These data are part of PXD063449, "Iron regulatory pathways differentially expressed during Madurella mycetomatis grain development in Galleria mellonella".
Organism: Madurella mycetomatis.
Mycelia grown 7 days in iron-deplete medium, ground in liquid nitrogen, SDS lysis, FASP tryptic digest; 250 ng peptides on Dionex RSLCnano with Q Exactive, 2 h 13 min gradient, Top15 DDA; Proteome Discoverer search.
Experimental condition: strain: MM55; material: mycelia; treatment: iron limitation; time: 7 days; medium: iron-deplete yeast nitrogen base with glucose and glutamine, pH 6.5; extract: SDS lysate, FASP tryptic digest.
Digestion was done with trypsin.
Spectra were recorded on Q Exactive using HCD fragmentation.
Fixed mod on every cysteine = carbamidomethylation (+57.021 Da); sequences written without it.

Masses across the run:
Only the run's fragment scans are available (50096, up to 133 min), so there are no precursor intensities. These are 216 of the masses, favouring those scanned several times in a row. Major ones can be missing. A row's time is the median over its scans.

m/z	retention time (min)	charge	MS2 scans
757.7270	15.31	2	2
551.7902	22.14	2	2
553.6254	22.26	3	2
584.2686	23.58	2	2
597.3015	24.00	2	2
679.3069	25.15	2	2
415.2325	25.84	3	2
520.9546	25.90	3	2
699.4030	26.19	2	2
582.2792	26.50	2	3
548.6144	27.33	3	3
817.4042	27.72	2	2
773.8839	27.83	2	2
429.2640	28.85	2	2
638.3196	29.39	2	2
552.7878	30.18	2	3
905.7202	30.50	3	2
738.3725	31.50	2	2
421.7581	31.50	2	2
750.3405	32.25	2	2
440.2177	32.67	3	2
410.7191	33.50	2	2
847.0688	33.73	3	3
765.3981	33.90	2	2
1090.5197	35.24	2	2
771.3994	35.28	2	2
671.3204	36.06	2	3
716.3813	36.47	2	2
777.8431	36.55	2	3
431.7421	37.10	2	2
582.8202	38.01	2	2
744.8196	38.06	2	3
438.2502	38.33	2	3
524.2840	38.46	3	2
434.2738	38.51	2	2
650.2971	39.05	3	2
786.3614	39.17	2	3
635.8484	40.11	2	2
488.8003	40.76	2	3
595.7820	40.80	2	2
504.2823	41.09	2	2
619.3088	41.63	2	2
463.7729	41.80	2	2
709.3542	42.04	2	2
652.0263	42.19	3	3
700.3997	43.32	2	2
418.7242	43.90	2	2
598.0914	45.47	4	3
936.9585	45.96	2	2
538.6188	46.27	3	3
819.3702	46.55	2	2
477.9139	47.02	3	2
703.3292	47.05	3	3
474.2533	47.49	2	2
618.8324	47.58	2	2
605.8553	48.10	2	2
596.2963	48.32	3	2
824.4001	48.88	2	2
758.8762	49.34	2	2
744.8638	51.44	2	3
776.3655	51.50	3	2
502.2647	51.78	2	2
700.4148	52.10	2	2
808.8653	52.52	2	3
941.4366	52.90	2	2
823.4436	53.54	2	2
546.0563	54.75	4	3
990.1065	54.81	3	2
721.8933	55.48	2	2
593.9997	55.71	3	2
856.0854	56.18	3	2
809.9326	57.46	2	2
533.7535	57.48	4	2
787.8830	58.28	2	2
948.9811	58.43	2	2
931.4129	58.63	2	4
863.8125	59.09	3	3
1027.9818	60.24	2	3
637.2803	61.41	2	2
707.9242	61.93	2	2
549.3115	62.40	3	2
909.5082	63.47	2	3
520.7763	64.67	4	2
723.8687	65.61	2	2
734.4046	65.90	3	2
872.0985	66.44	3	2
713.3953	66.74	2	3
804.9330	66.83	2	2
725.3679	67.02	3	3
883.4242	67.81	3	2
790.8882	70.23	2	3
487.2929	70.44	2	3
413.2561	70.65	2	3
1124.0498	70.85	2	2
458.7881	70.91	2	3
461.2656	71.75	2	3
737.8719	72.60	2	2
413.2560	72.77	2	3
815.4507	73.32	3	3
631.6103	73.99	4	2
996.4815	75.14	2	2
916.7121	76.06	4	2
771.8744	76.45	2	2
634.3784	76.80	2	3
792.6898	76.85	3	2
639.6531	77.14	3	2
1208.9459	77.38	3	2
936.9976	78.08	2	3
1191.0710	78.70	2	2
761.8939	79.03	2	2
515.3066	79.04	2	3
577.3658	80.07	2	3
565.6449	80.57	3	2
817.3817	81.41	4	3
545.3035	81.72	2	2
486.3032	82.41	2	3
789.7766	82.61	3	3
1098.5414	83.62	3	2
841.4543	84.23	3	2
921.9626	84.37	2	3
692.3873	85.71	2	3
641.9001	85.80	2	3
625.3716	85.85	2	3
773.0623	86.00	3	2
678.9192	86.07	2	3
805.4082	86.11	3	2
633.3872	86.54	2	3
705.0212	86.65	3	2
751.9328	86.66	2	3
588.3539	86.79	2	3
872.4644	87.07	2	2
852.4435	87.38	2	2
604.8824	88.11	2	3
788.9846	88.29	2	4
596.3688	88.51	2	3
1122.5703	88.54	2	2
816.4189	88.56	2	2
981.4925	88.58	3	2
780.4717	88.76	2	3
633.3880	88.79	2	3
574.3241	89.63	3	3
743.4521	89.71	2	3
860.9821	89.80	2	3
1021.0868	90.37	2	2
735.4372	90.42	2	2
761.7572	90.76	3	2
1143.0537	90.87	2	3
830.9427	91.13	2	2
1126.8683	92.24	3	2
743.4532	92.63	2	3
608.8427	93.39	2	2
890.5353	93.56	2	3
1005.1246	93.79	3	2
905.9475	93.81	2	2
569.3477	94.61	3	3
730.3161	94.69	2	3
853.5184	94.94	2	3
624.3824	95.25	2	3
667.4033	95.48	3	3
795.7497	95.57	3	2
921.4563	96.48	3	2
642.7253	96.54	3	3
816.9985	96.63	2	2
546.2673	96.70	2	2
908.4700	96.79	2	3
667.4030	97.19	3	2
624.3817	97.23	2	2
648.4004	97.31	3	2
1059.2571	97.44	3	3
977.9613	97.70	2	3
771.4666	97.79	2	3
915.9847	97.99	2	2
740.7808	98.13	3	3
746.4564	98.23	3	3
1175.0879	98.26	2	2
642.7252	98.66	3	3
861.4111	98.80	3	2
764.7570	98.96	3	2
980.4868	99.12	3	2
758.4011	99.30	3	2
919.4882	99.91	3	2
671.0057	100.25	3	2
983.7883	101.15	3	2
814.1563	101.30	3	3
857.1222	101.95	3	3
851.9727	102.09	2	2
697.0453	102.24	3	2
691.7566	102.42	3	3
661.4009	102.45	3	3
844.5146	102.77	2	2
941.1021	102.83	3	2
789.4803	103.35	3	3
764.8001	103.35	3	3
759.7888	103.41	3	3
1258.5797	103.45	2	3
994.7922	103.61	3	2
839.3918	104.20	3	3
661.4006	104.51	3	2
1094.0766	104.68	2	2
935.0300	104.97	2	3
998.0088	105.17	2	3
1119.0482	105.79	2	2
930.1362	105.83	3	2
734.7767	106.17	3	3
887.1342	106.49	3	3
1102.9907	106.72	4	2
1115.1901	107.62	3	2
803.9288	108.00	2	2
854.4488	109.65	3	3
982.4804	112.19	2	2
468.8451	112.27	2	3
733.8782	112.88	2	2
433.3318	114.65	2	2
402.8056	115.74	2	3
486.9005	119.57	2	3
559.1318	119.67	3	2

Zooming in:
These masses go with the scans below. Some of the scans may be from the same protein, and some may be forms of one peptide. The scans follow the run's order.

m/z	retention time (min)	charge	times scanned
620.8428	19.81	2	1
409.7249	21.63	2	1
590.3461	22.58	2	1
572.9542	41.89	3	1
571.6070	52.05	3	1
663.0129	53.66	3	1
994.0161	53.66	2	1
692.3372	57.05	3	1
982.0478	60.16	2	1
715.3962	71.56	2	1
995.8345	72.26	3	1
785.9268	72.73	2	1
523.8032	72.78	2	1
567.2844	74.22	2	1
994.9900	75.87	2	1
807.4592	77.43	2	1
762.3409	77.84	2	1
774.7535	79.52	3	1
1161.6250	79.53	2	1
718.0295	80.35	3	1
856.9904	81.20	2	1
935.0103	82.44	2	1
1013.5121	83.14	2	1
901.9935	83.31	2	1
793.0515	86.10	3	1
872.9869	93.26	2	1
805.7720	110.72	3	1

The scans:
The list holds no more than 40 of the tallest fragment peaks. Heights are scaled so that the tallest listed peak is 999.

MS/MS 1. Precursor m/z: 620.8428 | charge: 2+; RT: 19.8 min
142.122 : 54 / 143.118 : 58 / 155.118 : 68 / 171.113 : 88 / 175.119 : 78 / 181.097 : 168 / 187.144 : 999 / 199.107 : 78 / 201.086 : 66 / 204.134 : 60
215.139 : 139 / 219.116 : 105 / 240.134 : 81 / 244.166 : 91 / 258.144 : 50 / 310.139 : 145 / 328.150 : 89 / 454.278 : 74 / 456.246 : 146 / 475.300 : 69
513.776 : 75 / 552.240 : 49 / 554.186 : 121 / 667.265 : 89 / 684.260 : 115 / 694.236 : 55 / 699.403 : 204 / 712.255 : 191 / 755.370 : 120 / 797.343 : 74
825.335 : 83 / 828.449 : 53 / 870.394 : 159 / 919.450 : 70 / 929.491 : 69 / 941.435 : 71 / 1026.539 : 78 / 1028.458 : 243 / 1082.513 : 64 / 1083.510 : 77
Assigned peaks: a2 = 187.144, y6 = 699.403, y8-H2O 2+ = 456.246, PTE-H2O internal = 310.139, b2 = 215.139, y2 = 244.166, PTE internal = 328.150, y9 = 1026.539, y9 2+ = 513.776, y8 = 929.491, y7 = 828.449
Proposed peptide: TLPTEPTEKPK [99%]

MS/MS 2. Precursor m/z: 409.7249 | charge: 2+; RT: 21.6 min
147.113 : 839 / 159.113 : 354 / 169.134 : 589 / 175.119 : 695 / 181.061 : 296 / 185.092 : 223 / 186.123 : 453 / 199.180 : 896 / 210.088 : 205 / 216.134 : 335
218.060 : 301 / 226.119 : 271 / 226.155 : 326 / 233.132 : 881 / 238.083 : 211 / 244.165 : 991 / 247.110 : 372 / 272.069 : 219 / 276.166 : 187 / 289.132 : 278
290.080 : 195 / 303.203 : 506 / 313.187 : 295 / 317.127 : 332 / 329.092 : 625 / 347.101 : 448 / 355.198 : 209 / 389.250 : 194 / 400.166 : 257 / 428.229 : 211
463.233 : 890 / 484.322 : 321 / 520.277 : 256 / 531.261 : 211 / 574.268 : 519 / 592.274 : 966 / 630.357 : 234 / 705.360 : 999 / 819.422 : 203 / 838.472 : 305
Assigned peaks: y6 = 705.360, y5 = 592.274, a2 = 199.180, y4 = 463.233, y1 = 147.113, ECG-H2O internal = 329.092, y5-H2O = 574.268, y3 = 303.203, ECG internal = 347.101, CGV internal = 317.127
Proposed peptide: LLECGVK [95%]

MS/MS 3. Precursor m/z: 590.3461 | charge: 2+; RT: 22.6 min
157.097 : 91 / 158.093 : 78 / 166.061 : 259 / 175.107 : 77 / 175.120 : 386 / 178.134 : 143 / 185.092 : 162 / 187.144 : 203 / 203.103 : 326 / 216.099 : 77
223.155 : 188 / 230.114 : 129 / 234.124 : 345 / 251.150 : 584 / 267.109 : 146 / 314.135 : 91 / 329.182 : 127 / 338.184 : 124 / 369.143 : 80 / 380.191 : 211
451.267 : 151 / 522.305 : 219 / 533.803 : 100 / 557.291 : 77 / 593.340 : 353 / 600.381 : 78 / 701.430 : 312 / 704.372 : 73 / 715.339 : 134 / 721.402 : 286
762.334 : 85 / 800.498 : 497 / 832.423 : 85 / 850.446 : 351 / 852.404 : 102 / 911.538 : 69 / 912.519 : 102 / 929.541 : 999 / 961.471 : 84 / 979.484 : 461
Assigned peaks: y8 = 929.541, b2 = 251.150, y7 = 800.498, y1 = 175.120, y6 = 701.430, b3 = 380.191, a2 = 223.155, HE internal = 267.109, TQ internal = 230.114, VTQ internal = 329.182, y8-NH3 = 912.519, y9 2+ = 533.803, y1-NH3 = 158.093, y5 = 600.381, y8-H2O = 911.538
Proposed peptide: LHEVTQVVVR [99%]

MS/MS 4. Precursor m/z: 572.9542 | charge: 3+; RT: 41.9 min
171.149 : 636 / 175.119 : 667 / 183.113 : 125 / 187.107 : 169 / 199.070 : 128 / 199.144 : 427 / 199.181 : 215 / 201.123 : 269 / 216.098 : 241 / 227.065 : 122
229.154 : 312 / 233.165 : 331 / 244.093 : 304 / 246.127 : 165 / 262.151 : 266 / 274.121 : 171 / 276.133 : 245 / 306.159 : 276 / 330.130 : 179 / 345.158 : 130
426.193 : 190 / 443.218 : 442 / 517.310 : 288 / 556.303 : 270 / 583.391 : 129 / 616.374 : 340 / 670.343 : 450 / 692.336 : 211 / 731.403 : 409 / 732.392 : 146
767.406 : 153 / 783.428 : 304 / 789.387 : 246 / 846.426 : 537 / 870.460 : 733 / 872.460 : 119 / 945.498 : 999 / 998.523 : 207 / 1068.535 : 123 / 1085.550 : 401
Assigned peaks: y7 = 870.460, y1 = 175.119, y5 = 670.343, y3 = 443.218, y9 = 1085.550, y6 = 783.428, y2 = 306.159, y4 = 556.303, b3 = 276.133, y8 = 998.523, y3-NH3 = 426.193
Proposed peptide: GAFIDQSQSLNIHMR [99%]

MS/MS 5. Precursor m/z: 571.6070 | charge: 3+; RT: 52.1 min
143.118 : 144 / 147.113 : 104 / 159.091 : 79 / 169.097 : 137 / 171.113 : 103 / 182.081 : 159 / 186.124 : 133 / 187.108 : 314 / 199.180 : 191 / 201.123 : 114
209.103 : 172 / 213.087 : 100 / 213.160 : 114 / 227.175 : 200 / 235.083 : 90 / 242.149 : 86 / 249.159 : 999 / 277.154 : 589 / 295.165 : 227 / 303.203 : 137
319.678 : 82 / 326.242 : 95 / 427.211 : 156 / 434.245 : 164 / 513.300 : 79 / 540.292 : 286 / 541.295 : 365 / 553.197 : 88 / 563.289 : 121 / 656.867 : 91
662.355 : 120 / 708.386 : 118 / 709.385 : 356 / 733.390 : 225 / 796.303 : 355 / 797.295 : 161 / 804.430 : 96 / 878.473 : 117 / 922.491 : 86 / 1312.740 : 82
Assigned peaks: b7 = 796.303, y7 = 733.390, y4 = 434.245, y3 = 303.203, y5 = 563.289, y6 = 662.355, y1 = 147.113, y8 = 804.430, b2-NH3 = 235.083, b5 = 553.197, GLA internal = 242.149, imm(W) = 159.091
Proposed peptide: NHGEDWGLAAVEMGVK [99%]

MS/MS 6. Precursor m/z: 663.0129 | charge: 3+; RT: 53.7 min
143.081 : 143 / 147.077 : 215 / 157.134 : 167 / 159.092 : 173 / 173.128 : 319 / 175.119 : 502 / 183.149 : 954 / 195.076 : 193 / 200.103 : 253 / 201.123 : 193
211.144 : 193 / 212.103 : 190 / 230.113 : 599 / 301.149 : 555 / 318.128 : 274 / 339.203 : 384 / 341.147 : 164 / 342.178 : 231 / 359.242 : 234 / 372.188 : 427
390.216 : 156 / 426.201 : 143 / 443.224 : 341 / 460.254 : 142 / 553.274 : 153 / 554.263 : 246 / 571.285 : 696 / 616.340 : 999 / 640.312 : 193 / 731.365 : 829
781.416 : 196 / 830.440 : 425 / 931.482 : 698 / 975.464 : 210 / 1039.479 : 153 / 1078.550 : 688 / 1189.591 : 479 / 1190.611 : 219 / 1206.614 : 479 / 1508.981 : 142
Assigned peaks: y5 = 616.340, PI-CO internal = 183.149, y6 = 731.365, y8 = 931.482, b6 = 571.285, y9 = 1078.550, b2 = 230.113, b3 = 301.149, y1 = 175.119, y10-NH3 = 1189.591, y10 = 1206.614, b4 = 372.188, y7 = 830.440, QPI internal = 339.203, b5 = 443.224, TV-CO internal = 173.128, QA internal = 200.103, b6-NH3 = 554.263, y3 = 359.242, QAAA internal = 342.178, b8 = 781.416, TV internal = 201.123, PI internal = 211.144, b2-H2O = 212.103, b6-H2O = 553.274, b5-NH3 = 426.201, AA internal = 143.081
Proposed peptide: TQAAAQPIQFTVDQEALR [99%]

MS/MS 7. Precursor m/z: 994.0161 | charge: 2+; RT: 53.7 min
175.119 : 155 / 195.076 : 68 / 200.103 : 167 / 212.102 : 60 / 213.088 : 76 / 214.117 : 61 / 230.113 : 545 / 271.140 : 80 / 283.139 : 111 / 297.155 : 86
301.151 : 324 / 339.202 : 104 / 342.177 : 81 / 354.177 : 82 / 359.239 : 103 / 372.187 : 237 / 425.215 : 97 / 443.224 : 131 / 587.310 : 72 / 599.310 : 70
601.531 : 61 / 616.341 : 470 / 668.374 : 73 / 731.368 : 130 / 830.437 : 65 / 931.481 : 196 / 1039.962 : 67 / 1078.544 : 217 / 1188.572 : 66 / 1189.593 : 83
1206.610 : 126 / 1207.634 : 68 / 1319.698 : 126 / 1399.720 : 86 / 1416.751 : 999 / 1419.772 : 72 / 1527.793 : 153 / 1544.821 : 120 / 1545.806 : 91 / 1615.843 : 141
Same neutral mass as scan 6, in a different charge state and at about the same time. The peaks in common include scan 6's y1, y3, y5, y6, y7, y8, y9 and y10.
Assigned peaks: y12 = 1416.751, b2 = 230.113, y5 = 616.341, b3 = 301.151, b4 = 372.187, y9 = 1078.544, y8 = 931.481, QA internal = 200.103, y1 = 175.119, y14 = 1615.843, b5 = 443.224, y6 = 731.368, y10 = 1206.610, y11 = 1319.698, b3-H2O = 283.139, QPI internal = 339.202, y3 = 359.239, b5-H2O = 425.215, AQP internal = 297.155, y12-NH3 = 1399.720, y10-NH3 = 1189.593, b4-H2O = 354.177, QAAA internal = 342.177, QAA internal = 271.140, b2-NH3 = 213.088, y5-NH3 = 599.310, y7 = 830.437, AAA internal = 214.117, b2-H2O = 212.102
Proposed peptide: TQAAAQPIQFTVDQEALR [99%]

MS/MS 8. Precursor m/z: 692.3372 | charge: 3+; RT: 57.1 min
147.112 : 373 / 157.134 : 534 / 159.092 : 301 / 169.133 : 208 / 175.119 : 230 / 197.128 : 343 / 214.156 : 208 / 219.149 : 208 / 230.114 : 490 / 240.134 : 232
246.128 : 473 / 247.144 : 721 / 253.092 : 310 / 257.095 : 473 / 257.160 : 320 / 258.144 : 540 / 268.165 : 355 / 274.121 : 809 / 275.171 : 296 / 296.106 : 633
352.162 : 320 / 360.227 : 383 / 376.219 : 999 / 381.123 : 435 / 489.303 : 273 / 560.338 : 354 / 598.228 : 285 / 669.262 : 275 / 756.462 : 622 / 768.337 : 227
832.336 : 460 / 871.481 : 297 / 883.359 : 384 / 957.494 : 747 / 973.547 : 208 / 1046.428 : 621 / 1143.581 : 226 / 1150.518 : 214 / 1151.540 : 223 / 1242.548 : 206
Assigned peaks: y3 = 376.219, b2 = 274.121, y7 = 756.462, y2-NH3 = 258.144, a2 = 246.128, CYG internal = 381.123, y1 = 147.112, PVA internal = 268.165, y5 = 560.338, DHV internal = 352.162, y2-H2O = 257.160, y8 = 871.481, y2 = 275.171, y4 = 489.303
Proposed peptide: LCYGLDMDHVDPVAITQK [90%]

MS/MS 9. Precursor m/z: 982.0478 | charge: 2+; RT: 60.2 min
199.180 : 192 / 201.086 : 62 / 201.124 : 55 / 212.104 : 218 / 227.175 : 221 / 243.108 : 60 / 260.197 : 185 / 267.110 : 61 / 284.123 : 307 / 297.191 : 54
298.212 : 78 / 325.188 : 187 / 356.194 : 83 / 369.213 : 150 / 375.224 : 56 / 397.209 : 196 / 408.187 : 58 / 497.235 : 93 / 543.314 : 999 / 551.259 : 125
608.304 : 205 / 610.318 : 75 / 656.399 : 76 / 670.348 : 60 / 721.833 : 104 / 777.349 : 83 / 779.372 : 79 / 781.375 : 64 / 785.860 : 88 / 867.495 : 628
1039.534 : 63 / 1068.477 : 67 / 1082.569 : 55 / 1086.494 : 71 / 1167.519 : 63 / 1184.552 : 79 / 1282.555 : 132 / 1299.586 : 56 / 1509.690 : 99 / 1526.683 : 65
Assigned peaks: y5 = 543.314, y8 = 867.495, PAD internal = 284.123, b2 = 227.175, PN internal = 212.104, PNIPAD internal = 608.304, IPAD internal = 397.209, a2 = 199.180, NIP internal = 325.188, y2 = 260.197, IQN internal = 356.194, b3 = 298.212, y6 = 656.399, b7-H2O = 610.318, AE internal = 201.086, QN internal = 243.108, y3 = 375.224, SI internal = 201.124
Proposed peptide: IIAEGGSIQNIPNIPADIK [90%]

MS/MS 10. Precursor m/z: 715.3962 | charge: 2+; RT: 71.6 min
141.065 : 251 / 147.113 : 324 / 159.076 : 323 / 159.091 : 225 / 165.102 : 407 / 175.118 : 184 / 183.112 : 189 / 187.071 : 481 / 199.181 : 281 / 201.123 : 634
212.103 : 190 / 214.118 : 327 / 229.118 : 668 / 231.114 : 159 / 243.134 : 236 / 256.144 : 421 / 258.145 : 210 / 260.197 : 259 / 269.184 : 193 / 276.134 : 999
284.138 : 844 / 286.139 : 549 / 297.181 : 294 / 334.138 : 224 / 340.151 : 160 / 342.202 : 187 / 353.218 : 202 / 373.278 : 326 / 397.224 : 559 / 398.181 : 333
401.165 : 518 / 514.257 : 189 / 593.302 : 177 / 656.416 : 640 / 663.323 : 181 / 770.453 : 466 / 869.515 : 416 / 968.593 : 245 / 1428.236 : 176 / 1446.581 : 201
Assigned peaks: y5 = 656.416, PWL internal = 397.224, b2 = 187.071, y6 = 770.453, y7 = 869.515, NPW internal = 398.181, y3 = 373.278, y1 = 147.113, a2 = 159.076, y2 = 260.197, y8 = 968.593, imm(W) = 159.091, b3 = 334.138
Proposed peptide: GEFQVVNPWLLK [99%]

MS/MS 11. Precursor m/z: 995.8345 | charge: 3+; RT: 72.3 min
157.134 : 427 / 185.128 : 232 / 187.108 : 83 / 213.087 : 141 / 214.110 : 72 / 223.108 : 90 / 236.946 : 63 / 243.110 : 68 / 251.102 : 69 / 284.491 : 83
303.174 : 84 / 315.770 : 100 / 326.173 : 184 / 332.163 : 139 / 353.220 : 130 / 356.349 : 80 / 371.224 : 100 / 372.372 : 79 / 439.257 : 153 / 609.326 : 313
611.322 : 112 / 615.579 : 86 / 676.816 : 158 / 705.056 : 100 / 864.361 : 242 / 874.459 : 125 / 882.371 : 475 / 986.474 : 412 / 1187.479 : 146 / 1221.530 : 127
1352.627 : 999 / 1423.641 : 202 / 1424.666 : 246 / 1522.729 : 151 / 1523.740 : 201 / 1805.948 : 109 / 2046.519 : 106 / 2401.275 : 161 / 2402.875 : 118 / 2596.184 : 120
Assigned peaks: y13 = 1352.627, a2 = 157.134, y9 = 986.474, b2 = 185.128, y15 13C = 1523.740, PDL internal = 326.173, y13 2+ = 676.816, PDLL internal = 439.257, y15 = 1522.729, PD internal = 213.087, b4-H2O = 353.220, y6-H2O = 611.322, b4 = 371.224, SY-CO internal = 223.108, y2-NH3 = 187.108, SY internal = 251.102
Proposed peptide: AIVSYFGPSTPDLLVAPGPDMPERGPDGK at M+2 [60%]

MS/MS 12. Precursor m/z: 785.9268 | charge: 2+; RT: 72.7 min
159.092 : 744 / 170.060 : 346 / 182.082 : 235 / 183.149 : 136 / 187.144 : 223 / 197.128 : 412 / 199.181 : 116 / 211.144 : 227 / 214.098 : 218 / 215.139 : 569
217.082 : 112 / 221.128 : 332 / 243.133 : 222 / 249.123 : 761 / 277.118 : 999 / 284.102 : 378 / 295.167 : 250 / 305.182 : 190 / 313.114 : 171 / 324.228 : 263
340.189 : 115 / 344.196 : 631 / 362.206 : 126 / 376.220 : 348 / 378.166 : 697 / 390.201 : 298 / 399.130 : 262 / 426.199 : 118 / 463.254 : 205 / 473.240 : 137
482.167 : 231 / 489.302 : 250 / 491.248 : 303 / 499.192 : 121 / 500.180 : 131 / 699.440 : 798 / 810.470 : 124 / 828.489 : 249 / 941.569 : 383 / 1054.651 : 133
Assigned peaks: y7 = 699.440, imm(W) = 159.092, y9 = 941.569, b2-NH3 = 284.102, y4 = 376.220, PLL internal = 324.228, b3-NH3 = 399.130, y5 = 489.302, y8 = 828.489, y3 = 305.182, y10 = 1054.651, b4-NH3 = 500.180, y8-H2O = 810.470, b4-H2O = 499.192, IEP internal = 340.189
Proposed peptide: WNDTIIEPLLAGTK [99%]

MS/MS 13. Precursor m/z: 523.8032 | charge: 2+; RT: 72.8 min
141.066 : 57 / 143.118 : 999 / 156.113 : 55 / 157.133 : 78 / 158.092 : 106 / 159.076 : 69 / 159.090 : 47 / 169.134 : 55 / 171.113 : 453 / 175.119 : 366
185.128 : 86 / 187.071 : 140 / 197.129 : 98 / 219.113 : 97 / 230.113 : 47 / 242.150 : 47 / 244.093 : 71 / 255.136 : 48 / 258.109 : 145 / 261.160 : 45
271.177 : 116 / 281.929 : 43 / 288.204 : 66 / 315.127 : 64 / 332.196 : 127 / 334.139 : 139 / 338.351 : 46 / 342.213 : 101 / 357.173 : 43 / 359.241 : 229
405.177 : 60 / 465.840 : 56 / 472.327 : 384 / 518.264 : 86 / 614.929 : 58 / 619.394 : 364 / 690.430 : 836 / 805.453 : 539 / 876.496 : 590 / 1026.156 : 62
Assigned peaks: a2 = 143.118, y6 = 690.430, y8 = 876.496, y7 = 805.453, b2 = 171.113, y4 = 472.327, y1 = 175.119, y5 = 619.394, y3 = 359.241, ADA internal = 258.109, AD internal = 187.071, DAF internal = 334.139, AFL internal = 332.196, y2-NH3 = 271.177, y1-NH3 = 158.092, y3-NH3 = 342.213, AF internal = 219.113, LA internal = 185.128, LA-CO internal = 157.133, AD-CO internal = 159.076, y2 = 288.204, ADAF internal = 405.177, b3 = 242.150, FL internal = 261.160
Proposed peptide: GLADAFLALR [99%]

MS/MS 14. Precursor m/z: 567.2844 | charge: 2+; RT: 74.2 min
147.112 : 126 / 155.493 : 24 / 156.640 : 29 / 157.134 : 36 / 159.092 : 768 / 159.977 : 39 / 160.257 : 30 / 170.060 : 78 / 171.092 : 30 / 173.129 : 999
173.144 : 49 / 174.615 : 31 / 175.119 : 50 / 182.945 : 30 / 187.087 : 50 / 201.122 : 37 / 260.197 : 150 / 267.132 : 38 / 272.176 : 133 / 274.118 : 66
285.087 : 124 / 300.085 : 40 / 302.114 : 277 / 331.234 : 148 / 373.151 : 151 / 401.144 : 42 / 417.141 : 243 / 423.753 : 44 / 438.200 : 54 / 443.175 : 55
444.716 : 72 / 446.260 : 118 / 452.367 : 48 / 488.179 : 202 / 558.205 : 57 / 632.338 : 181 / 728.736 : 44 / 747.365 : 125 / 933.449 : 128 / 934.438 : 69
Assigned peaks: a2 = 173.129, imm(W) = 159.092, WD internal = 302.114, DWD internal = 417.141, DWDA internal = 488.179, y5 = 632.338, WDA internal = 373.151, y2 = 260.197, y3 = 331.234, y7 = 933.449, y1 = 147.112, y6 = 747.365, y4 = 446.260, WD-CO internal = 274.118, b2 = 201.122
Proposed peptide: SLWDWDALK [99%]

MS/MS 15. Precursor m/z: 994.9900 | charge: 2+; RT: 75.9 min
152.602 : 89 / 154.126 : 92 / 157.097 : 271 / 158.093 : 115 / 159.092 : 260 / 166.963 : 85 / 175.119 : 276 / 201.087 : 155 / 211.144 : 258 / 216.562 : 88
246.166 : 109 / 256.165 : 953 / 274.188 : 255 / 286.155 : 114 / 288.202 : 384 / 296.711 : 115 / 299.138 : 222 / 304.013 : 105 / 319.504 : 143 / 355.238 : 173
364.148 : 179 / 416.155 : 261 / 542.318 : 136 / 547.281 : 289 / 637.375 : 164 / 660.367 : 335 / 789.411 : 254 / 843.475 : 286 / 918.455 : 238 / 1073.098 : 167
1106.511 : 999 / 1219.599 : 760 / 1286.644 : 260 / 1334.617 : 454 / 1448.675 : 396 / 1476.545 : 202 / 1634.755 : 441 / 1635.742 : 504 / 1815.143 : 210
Assigned peaks: y10 = 1106.511, b3 = 256.165, y11 = 1219.599, y12 = 1334.617, y14 = 1634.755, y13 = 1448.675, y6 = 660.367, y5 = 547.281, y1 = 175.119, b2 = 157.097, WND internal = 416.155, imm(W) = 159.092, y2 = 274.188, y7 = 789.411, y8 = 918.455, b4 = 355.238, y1-NH3 = 158.093, VW internal = 286.155
Proposed peptide: GVVVWNDLGMEELSGEVR [99%]

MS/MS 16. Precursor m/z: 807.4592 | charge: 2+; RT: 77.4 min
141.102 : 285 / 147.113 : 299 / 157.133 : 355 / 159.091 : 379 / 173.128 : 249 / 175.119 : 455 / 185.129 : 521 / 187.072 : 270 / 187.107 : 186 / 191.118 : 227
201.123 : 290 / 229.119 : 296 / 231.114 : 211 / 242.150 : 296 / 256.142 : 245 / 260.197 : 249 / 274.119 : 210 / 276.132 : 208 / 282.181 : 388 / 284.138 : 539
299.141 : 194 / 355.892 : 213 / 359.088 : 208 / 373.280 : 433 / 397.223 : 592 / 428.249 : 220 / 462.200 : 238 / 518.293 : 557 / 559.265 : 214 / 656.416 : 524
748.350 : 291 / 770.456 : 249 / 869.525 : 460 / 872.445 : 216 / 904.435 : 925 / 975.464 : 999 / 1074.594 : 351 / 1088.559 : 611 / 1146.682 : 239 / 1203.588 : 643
Against scan 10, this peptide measures about 184.13 Da heavier. Recurring here: scan 10's y1, y2, y3, y5, y6 and y7.
Assigned peaks: PWL internal = 397.223, y5 = 656.416, b2 = 185.129, y7 = 869.525, y3 = 373.280, imm(W) = 159.091, a2 = 157.133, y1 = 147.113, b3 = 242.150, y6 = 770.456, y2 = 260.197, GEFQ internal = 462.200
Proposed peptide: LAGEFQVVNPWLLK [99%]

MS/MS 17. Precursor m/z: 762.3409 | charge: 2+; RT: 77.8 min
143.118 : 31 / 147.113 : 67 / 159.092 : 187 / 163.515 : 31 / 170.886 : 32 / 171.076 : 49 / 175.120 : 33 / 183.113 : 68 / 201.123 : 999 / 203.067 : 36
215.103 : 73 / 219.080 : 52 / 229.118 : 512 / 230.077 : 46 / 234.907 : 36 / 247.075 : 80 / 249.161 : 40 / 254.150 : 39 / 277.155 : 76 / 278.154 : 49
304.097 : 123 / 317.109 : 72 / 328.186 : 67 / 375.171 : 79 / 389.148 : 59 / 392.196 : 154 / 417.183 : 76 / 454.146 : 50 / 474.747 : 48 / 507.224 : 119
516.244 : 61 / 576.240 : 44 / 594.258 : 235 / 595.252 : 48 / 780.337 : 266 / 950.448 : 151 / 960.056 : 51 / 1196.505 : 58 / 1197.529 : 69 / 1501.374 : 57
Assigned peaks: a2 = 201.123, b2 = 229.118, y6 = 780.337, y5 = 594.258, imm(W) = 159.092, y3 = 392.196, y8 = 950.448, DMG internal = 304.097, y4 = 507.224, DM internal = 247.075, y3-NH3 = 375.171, DMGL internal = 417.183, VD internal = 215.103, SDN internal = 317.109, y1 = 147.113, b3 = 328.186, WSD internal = 389.148, y10 = 1196.505, DM-CO internal = 219.080, y2 = 278.154, DN internal = 230.077, y5-H2O = 576.240, SD internal = 203.067
Proposed peptide: DLVDMGLWSDNMK [90%]

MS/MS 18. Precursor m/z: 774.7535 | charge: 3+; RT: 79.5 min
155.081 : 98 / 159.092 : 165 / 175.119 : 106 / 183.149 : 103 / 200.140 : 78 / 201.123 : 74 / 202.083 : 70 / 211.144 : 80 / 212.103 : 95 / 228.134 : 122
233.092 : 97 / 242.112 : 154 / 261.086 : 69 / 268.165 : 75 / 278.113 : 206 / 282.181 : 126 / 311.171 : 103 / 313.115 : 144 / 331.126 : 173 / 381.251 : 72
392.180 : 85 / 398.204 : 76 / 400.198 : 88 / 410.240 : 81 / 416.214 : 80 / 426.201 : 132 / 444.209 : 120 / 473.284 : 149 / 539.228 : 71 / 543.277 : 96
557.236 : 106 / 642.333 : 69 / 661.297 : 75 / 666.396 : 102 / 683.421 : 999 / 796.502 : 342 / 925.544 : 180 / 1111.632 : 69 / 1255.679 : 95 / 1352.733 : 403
Assigned peaks: y6 = 683.421, y12 = 1352.733, y7 = 796.502, y8 = 925.544, b3 = 331.126, imm(W) = 159.092, PGS internal = 242.112, y4 = 473.284, b3-H2O = 313.115, b4-H2O = 426.201, PIA internal = 282.181, NI internal = 228.134, b4 = 444.209, y1 = 175.119, PGSWE internal = 557.236, LP-CO internal = 183.149, y6-NH3 = 666.396, PG internal = 155.081, b5 = 543.277, y11 = 1255.679, a4 = 416.214, LP internal = 211.144, NI-CO internal = 200.140, TV internal = 201.123, PIAV internal = 381.251, SN internal = 202.083, y9 = 1111.632
Proposed peptide: ESNIVVQTVPGSWELPIAVQR [99%]

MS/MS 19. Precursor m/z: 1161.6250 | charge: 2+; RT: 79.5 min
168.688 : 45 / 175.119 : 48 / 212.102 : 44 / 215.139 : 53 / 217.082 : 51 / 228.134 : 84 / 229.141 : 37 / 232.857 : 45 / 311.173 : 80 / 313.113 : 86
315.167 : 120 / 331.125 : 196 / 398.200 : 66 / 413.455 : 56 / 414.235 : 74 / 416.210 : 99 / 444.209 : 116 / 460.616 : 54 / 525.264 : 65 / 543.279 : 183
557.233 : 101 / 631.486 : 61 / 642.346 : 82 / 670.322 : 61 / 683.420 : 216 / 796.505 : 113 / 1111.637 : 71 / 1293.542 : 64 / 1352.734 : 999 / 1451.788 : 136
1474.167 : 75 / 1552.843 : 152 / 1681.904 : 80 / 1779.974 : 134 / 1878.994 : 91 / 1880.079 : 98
The same neutral mass as scan 18, in a different charge state and at about the same time. Shared peaks include scan 18's b3, b4, b5, y1, y6, y7 and y12.
Assigned peaks: y12 = 1352.734, y6 = 683.420, b3 = 331.125, b5 = 543.279, y14 = 1552.843, y13 = 1451.788, y16 = 1779.974, SNI internal = 315.167, b4 = 444.209, y7 = 796.505, PGSWE internal = 557.233, b3-H2O = 313.113, NI internal = 228.134, b6 = 642.346, SNIV internal = 414.235, b5-H2O = 525.264, PGSWEL internal = 670.322, b2 = 217.082, y1 = 175.119
Proposed peptide: ESNIVVQTVPGSWELPIAVQR [99%]

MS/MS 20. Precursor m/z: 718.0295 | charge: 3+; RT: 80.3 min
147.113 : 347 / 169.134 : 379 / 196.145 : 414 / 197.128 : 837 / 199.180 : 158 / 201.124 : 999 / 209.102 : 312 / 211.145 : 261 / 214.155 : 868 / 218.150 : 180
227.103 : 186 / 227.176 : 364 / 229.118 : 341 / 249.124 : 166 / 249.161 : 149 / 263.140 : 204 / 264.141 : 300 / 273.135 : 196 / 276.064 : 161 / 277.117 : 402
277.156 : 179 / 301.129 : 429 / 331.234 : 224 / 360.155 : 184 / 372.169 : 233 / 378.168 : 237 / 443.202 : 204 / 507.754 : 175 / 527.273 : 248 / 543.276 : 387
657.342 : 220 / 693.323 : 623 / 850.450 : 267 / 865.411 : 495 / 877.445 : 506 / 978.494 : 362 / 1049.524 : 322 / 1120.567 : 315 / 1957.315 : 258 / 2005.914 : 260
Assigned peaks: y2-NH3 = 201.124, a2 = 214.155, y6 = 693.323, b7-H2O = 877.445, y8 = 865.411, YH internal = 301.129, FE internal = 277.117, b9-H2O 2+ = 543.276, y9 = 978.494, y1 = 147.113, DL internal = 229.118, y10 = 1049.524, y11 = 1120.567, HA internal = 209.102, FET internal = 378.168, YHA internal = 372.169, y3 = 331.234, YHAA internal = 443.202, YH-CO internal = 273.135, FET-H2O internal = 360.155, y2 = 218.150, IY internal = 277.156, b8-H2O 2+ = 507.754, FE-CO internal = 249.124, CD internal = 276.064, IY-CO internal = 249.161
Proposed peptide: QIFETIYHAALTASCDLAK [90%]

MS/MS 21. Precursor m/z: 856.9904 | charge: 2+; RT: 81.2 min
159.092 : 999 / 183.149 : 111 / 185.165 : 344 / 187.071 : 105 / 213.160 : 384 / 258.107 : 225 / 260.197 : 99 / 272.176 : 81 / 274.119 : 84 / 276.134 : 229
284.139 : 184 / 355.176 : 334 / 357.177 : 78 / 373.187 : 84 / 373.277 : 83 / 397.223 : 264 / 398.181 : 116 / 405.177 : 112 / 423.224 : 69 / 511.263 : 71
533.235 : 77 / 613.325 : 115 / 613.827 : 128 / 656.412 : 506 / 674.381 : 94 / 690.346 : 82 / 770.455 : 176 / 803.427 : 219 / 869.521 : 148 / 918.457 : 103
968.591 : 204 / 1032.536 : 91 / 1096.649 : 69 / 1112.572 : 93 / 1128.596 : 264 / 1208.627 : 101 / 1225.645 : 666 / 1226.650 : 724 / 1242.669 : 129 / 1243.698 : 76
Relative to scan 16, the neutral mass is about 99.06 Da heavier. The peaks in common include scan 16's y2, y3, y5, y6 and y7.
Assigned peaks: imm(W) = 159.092, y5 = 656.412, b2 = 213.160, a2 = 185.165, PWL internal = 397.223, AGE internal = 258.107, y8 = 968.591, y6 = 770.455, y7 = 869.521, NPW internal = 398.181, EFQ internal = 405.177, y2 = 260.197, y3 = 373.277, NPWL internal = 511.263, y9 = 1096.649
Proposed peptide: VLAGEFQVVNPWLLK [99%]

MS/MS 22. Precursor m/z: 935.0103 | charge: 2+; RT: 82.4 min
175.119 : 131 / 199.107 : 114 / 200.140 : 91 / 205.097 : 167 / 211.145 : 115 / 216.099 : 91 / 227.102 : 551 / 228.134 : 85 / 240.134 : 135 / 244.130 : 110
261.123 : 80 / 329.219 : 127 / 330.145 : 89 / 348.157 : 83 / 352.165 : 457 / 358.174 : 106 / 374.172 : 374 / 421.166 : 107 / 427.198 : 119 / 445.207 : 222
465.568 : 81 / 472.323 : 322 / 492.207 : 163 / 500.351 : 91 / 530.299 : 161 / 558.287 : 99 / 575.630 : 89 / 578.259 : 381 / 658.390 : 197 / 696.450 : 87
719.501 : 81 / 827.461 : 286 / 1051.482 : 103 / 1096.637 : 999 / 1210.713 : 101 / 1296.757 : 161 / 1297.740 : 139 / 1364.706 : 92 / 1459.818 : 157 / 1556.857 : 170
Assigned peaks: y10 = 1096.637, y4 = 472.323, y15 2+ = 827.461, PPYS internal = 445.207, y6 = 658.390, y14 = 1556.857, y12 = 1296.757, y13 = 1459.818, y1 = 175.119, PPY internal = 358.174, b2 = 216.099, PYS-H2O internal = 330.145, PYS internal = 348.157
Proposed peptide: SQPPYSLPIIDADLLAR [99%]

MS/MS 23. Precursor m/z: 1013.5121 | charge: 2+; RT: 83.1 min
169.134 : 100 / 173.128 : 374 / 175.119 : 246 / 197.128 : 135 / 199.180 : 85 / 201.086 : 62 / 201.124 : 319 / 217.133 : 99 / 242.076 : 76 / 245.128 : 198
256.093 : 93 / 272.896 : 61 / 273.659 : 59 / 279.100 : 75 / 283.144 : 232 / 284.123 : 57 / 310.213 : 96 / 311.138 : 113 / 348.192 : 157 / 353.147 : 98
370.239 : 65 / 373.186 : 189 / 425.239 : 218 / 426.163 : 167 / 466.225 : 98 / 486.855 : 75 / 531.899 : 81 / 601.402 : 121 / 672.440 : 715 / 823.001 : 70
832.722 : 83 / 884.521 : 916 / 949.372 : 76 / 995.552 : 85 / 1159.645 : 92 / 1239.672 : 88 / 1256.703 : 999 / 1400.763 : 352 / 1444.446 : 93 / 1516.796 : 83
Assigned peaks: y11 = 1256.703, y8 = 884.521, y6 = 672.440, a2 = 173.128, y13 = 1400.763, b2 = 201.124, y1 = 175.119, FY-CO internal = 283.144, PF internal = 245.128, PFQ internal = 373.186, FYD internal = 426.163, b3 = 348.192, y5 = 601.402, FY internal = 311.138, PF-CO internal = 217.133, y10 = 1159.645, y11-NH3 = 1239.672, y9-NH3 = 995.552, PDA internal = 284.123
Proposed peptide: SIFYDGSPFQPDASILIR [90%]

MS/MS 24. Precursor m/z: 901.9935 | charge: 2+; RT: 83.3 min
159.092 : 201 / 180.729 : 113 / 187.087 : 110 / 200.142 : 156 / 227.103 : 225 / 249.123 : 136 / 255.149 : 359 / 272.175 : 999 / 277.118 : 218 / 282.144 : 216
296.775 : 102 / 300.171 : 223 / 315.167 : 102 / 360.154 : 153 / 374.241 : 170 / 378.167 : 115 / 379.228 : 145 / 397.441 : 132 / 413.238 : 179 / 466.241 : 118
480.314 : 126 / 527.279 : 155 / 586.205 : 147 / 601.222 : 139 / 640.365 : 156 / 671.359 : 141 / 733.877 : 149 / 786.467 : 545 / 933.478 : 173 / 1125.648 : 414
Assigned peaks: a2 = 272.175, y7 = 786.467, y10 = 1125.648, PE internal = 227.103, b2 = 300.171, FE internal = 277.118, imm(W) = 159.092, IPTT internal = 413.238, y3 = 374.241, PTTINL internal = 640.365, PTTIN internal = 527.279, FET-H2O internal = 360.154, FE-CO internal = 249.123, FET internal = 378.167
Proposed peptide: WIFETPEIPTTINLK at M+1 [85%]

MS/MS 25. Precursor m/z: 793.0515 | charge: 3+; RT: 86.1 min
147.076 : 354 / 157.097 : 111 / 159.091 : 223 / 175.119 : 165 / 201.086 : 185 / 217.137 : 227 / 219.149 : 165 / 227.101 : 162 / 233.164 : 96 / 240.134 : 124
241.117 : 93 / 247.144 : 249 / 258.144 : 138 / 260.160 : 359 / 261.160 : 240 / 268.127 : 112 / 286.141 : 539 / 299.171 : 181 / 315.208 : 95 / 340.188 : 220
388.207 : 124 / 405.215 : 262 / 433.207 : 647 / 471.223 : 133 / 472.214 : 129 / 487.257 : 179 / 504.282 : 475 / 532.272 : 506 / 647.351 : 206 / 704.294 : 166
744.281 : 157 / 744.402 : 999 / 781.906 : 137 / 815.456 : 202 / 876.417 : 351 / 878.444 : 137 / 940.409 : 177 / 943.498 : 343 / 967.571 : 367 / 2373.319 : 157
Assigned peaks: y6 = 744.402, y9 = 943.498, imm(W) = 159.091, y5 = 647.351, b2 = 201.086, b6 = 704.294, y1 = 175.119, PPEF internal = 471.223, AAP internal = 240.134
Proposed peptide: AETWESFIAAAGAEGAAPPEFVR [90%]

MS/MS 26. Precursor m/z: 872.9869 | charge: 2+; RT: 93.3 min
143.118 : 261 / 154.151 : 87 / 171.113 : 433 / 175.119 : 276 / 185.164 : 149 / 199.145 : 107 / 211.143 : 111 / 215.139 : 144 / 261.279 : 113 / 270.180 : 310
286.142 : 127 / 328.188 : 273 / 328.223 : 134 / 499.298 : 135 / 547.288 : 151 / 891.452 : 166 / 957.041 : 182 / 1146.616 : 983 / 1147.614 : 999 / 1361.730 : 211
Assigned peaks: y10 13C = 1147.614, y10 = 1146.616, b2 = 171.113, b3 = 270.180, y1 = 175.119, VLD internal = 328.188, a2 = 143.118, y5 = 547.288, GLD internal = 286.142, PL internal = 211.143, VV internal = 199.145
Proposed peptide: AVVLDVPLLFESGLDR at M+2 [80%]

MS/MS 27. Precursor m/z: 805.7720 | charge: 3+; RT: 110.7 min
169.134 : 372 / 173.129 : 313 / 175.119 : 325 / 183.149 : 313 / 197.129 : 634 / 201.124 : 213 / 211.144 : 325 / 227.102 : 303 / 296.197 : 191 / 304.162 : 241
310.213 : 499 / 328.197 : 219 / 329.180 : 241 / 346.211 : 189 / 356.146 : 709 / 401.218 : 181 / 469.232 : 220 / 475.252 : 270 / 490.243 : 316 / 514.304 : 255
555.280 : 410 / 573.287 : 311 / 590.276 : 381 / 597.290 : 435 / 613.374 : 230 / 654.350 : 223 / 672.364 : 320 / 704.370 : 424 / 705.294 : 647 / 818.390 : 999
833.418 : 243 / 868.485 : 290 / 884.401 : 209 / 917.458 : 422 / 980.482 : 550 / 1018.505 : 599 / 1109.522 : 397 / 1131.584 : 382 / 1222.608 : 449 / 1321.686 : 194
Assigned peaks: y7 = 818.390, y6 = 705.294, VP internal = 197.129, y9 = 1018.505, PVI internal = 310.213, y8 = 917.458, b6-H2O = 555.280, y10 = 1131.584, y5 = 590.276, VP-CO internal = 169.134, b7 = 672.364, b6 = 573.287, b9 = 868.485, y4 = 475.252, PVIFG internal = 514.304, y3-NH3 = 329.180, PVIFGV internal = 613.374, b7-H2O = 654.350, y3-H2O = 328.197, y2-NH3 = 201.124, VPV internal = 296.197, y3 = 346.211
Proposed peptide: VSLDTGVPVIFGVLTVLDDEQAK [99%]

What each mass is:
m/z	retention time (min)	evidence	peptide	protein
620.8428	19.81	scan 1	TLPTEPTEKPK	Ribonucleoside-diphosphate reductase (A0A175WI11)
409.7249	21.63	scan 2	LLECGVK	6,7-dimethyl-8-ribityllumazine synthase (A0A175WDW1)
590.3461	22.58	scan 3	LHEVTQVVVR	Ribonucleoside-diphosphate reductase (A0A175WI11)
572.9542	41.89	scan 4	GAFIDQSQSLNIHMR	Ribonucleoside-diphosphate reductase (A0A175WI11)
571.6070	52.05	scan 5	NHGEDWGLAAVEMGVK	6,7-dimethyl-8-ribityllumazine synthase (A0A175WDW1)
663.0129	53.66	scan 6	TQAAAQPIQFTVDQEALR	Ribonucleoside-diphosphate reductase (A0A175WI11)
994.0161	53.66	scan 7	TQAAAQPIQFTVDQEALR	Ribonucleoside-diphosphate reductase (A0A175WI11)
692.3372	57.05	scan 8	LCYGLDMDHVDPVAITQK	Ribonucleoside-diphosphate reductase (A0A175WI11)
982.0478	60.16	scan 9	IIAEGGSIQNIPNIPADIK	Ribonucleoside-diphosphate reductase (A0A175WI11)
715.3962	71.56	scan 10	GEFQVVNPWLLK	Ribonucleoside-diphosphate reductase (A0A175WI11)
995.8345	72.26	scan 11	AIVSYFGPSTPDLLVAPGPDMPERGPDGK at M+2 (uncertain)	Dephospho-CoA kinase CAB5 (A0A175W3I3), if the peptide is right
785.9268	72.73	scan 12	WNDTIIEPLLAGTK	6,7-dimethyl-8-ribityllumazine synthase (A0A175WDW1)
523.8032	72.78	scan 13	GLADAFLALR	Ribonucleoside-diphosphate reductase (A0A175WI11)
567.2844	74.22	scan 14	SLWDWDALK	Ribonucleoside-diphosphate reductase (A0A175WI11)
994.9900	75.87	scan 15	GVVVWNDLGMEELSGEVR	Dephospho-CoA kinase CAB5 (A0A175W3I3)
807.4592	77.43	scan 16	LAGEFQVVNPWLLK	Ribonucleoside-diphosphate reductase (A0A175WI11)
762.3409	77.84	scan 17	DLVDMGLWSDNMK	Ribonucleoside-diphosphate reductase (A0A175WI11)
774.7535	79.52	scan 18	ESNIVVQTVPGSWELPIAVQR	6,7-dimethyl-8-ribityllumazine synthase (A0A175WDW1)
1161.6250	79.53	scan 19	ESNIVVQTVPGSWELPIAVQR	6,7-dimethyl-8-ribityllumazine synthase (A0A175WDW1)
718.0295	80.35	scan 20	QIFETIYHAALTASCDLAK	Ribonucleoside-diphosphate reductase (A0A175WI11)
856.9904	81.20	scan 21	VLAGEFQVVNPWLLK	Ribonucleoside-diphosphate reductase (A0A175WI11)
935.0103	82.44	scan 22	SQPPYSLPIIDADLLAR	Dephospho-CoA kinase CAB5 (A0A175W3I3)
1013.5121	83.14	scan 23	SIFYDGSPFQPDASILIR	Acetoacetyl-CoA synthetase (A0A175VWZ5)
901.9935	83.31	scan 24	WIFETPEIPTTINLK at M+1	Acetoacetyl-CoA synthetase (A0A175VWZ5)
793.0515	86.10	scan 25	AETWESFIAAAGAEGAAPPEFVR	Acetoacetyl-CoA synthetase (A0A175VWZ5)
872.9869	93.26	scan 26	AVVLDVPLLFESGLDR at M+2 (uncertain)	Dephospho-CoA kinase CAB5 (A0A175W3I3), if the peptide is right
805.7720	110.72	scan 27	VSLDTGVPVIFGVLTVLDDEQAK	6,7-dimethyl-8-ribityllumazine synthase (A0A175WDW1)

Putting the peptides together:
- Scans 1, 3, 4, 6, 7, 8, 9, 10, 13, 14, 16, 17, 20 and 21: 13 peptides of Ribonucleoside-diphosphate reductase (MMYC01_201209, A0A175WI11). These scans cover residues 25-42, 467-476, 508-517, 531-549, 578-586, 630-657, 660-678, 700-714, 742-759 and 854-864 of its 916 residues.
- Scans 2, 5, 12, 18, 19 and 27: 5 peptides of 6,7-dimethyl-8-ribityllumazine synthase (MMYC01_201030, A0A175WDW1). These scans cover residues 26-39, 42-69, 144-166 and 177-192 of its 202 residues.
- Scans 15 and 22: 2 peptides of Dephospho-CoA kinase CAB5 (MMYC01_203139, A0A175W3I3). These scans cover residues 22-38 and 203-220 of its 274 residues. Scans 11 and 26 may belong here too.
- Scans 23, 24 and 25: 3 peptides of Acetoacetyl-CoA synthetase (MMYC01_206597, A0A175VWZ5). These scans cover residues 273-295, 368-385 and 655-669 of its 715 residues.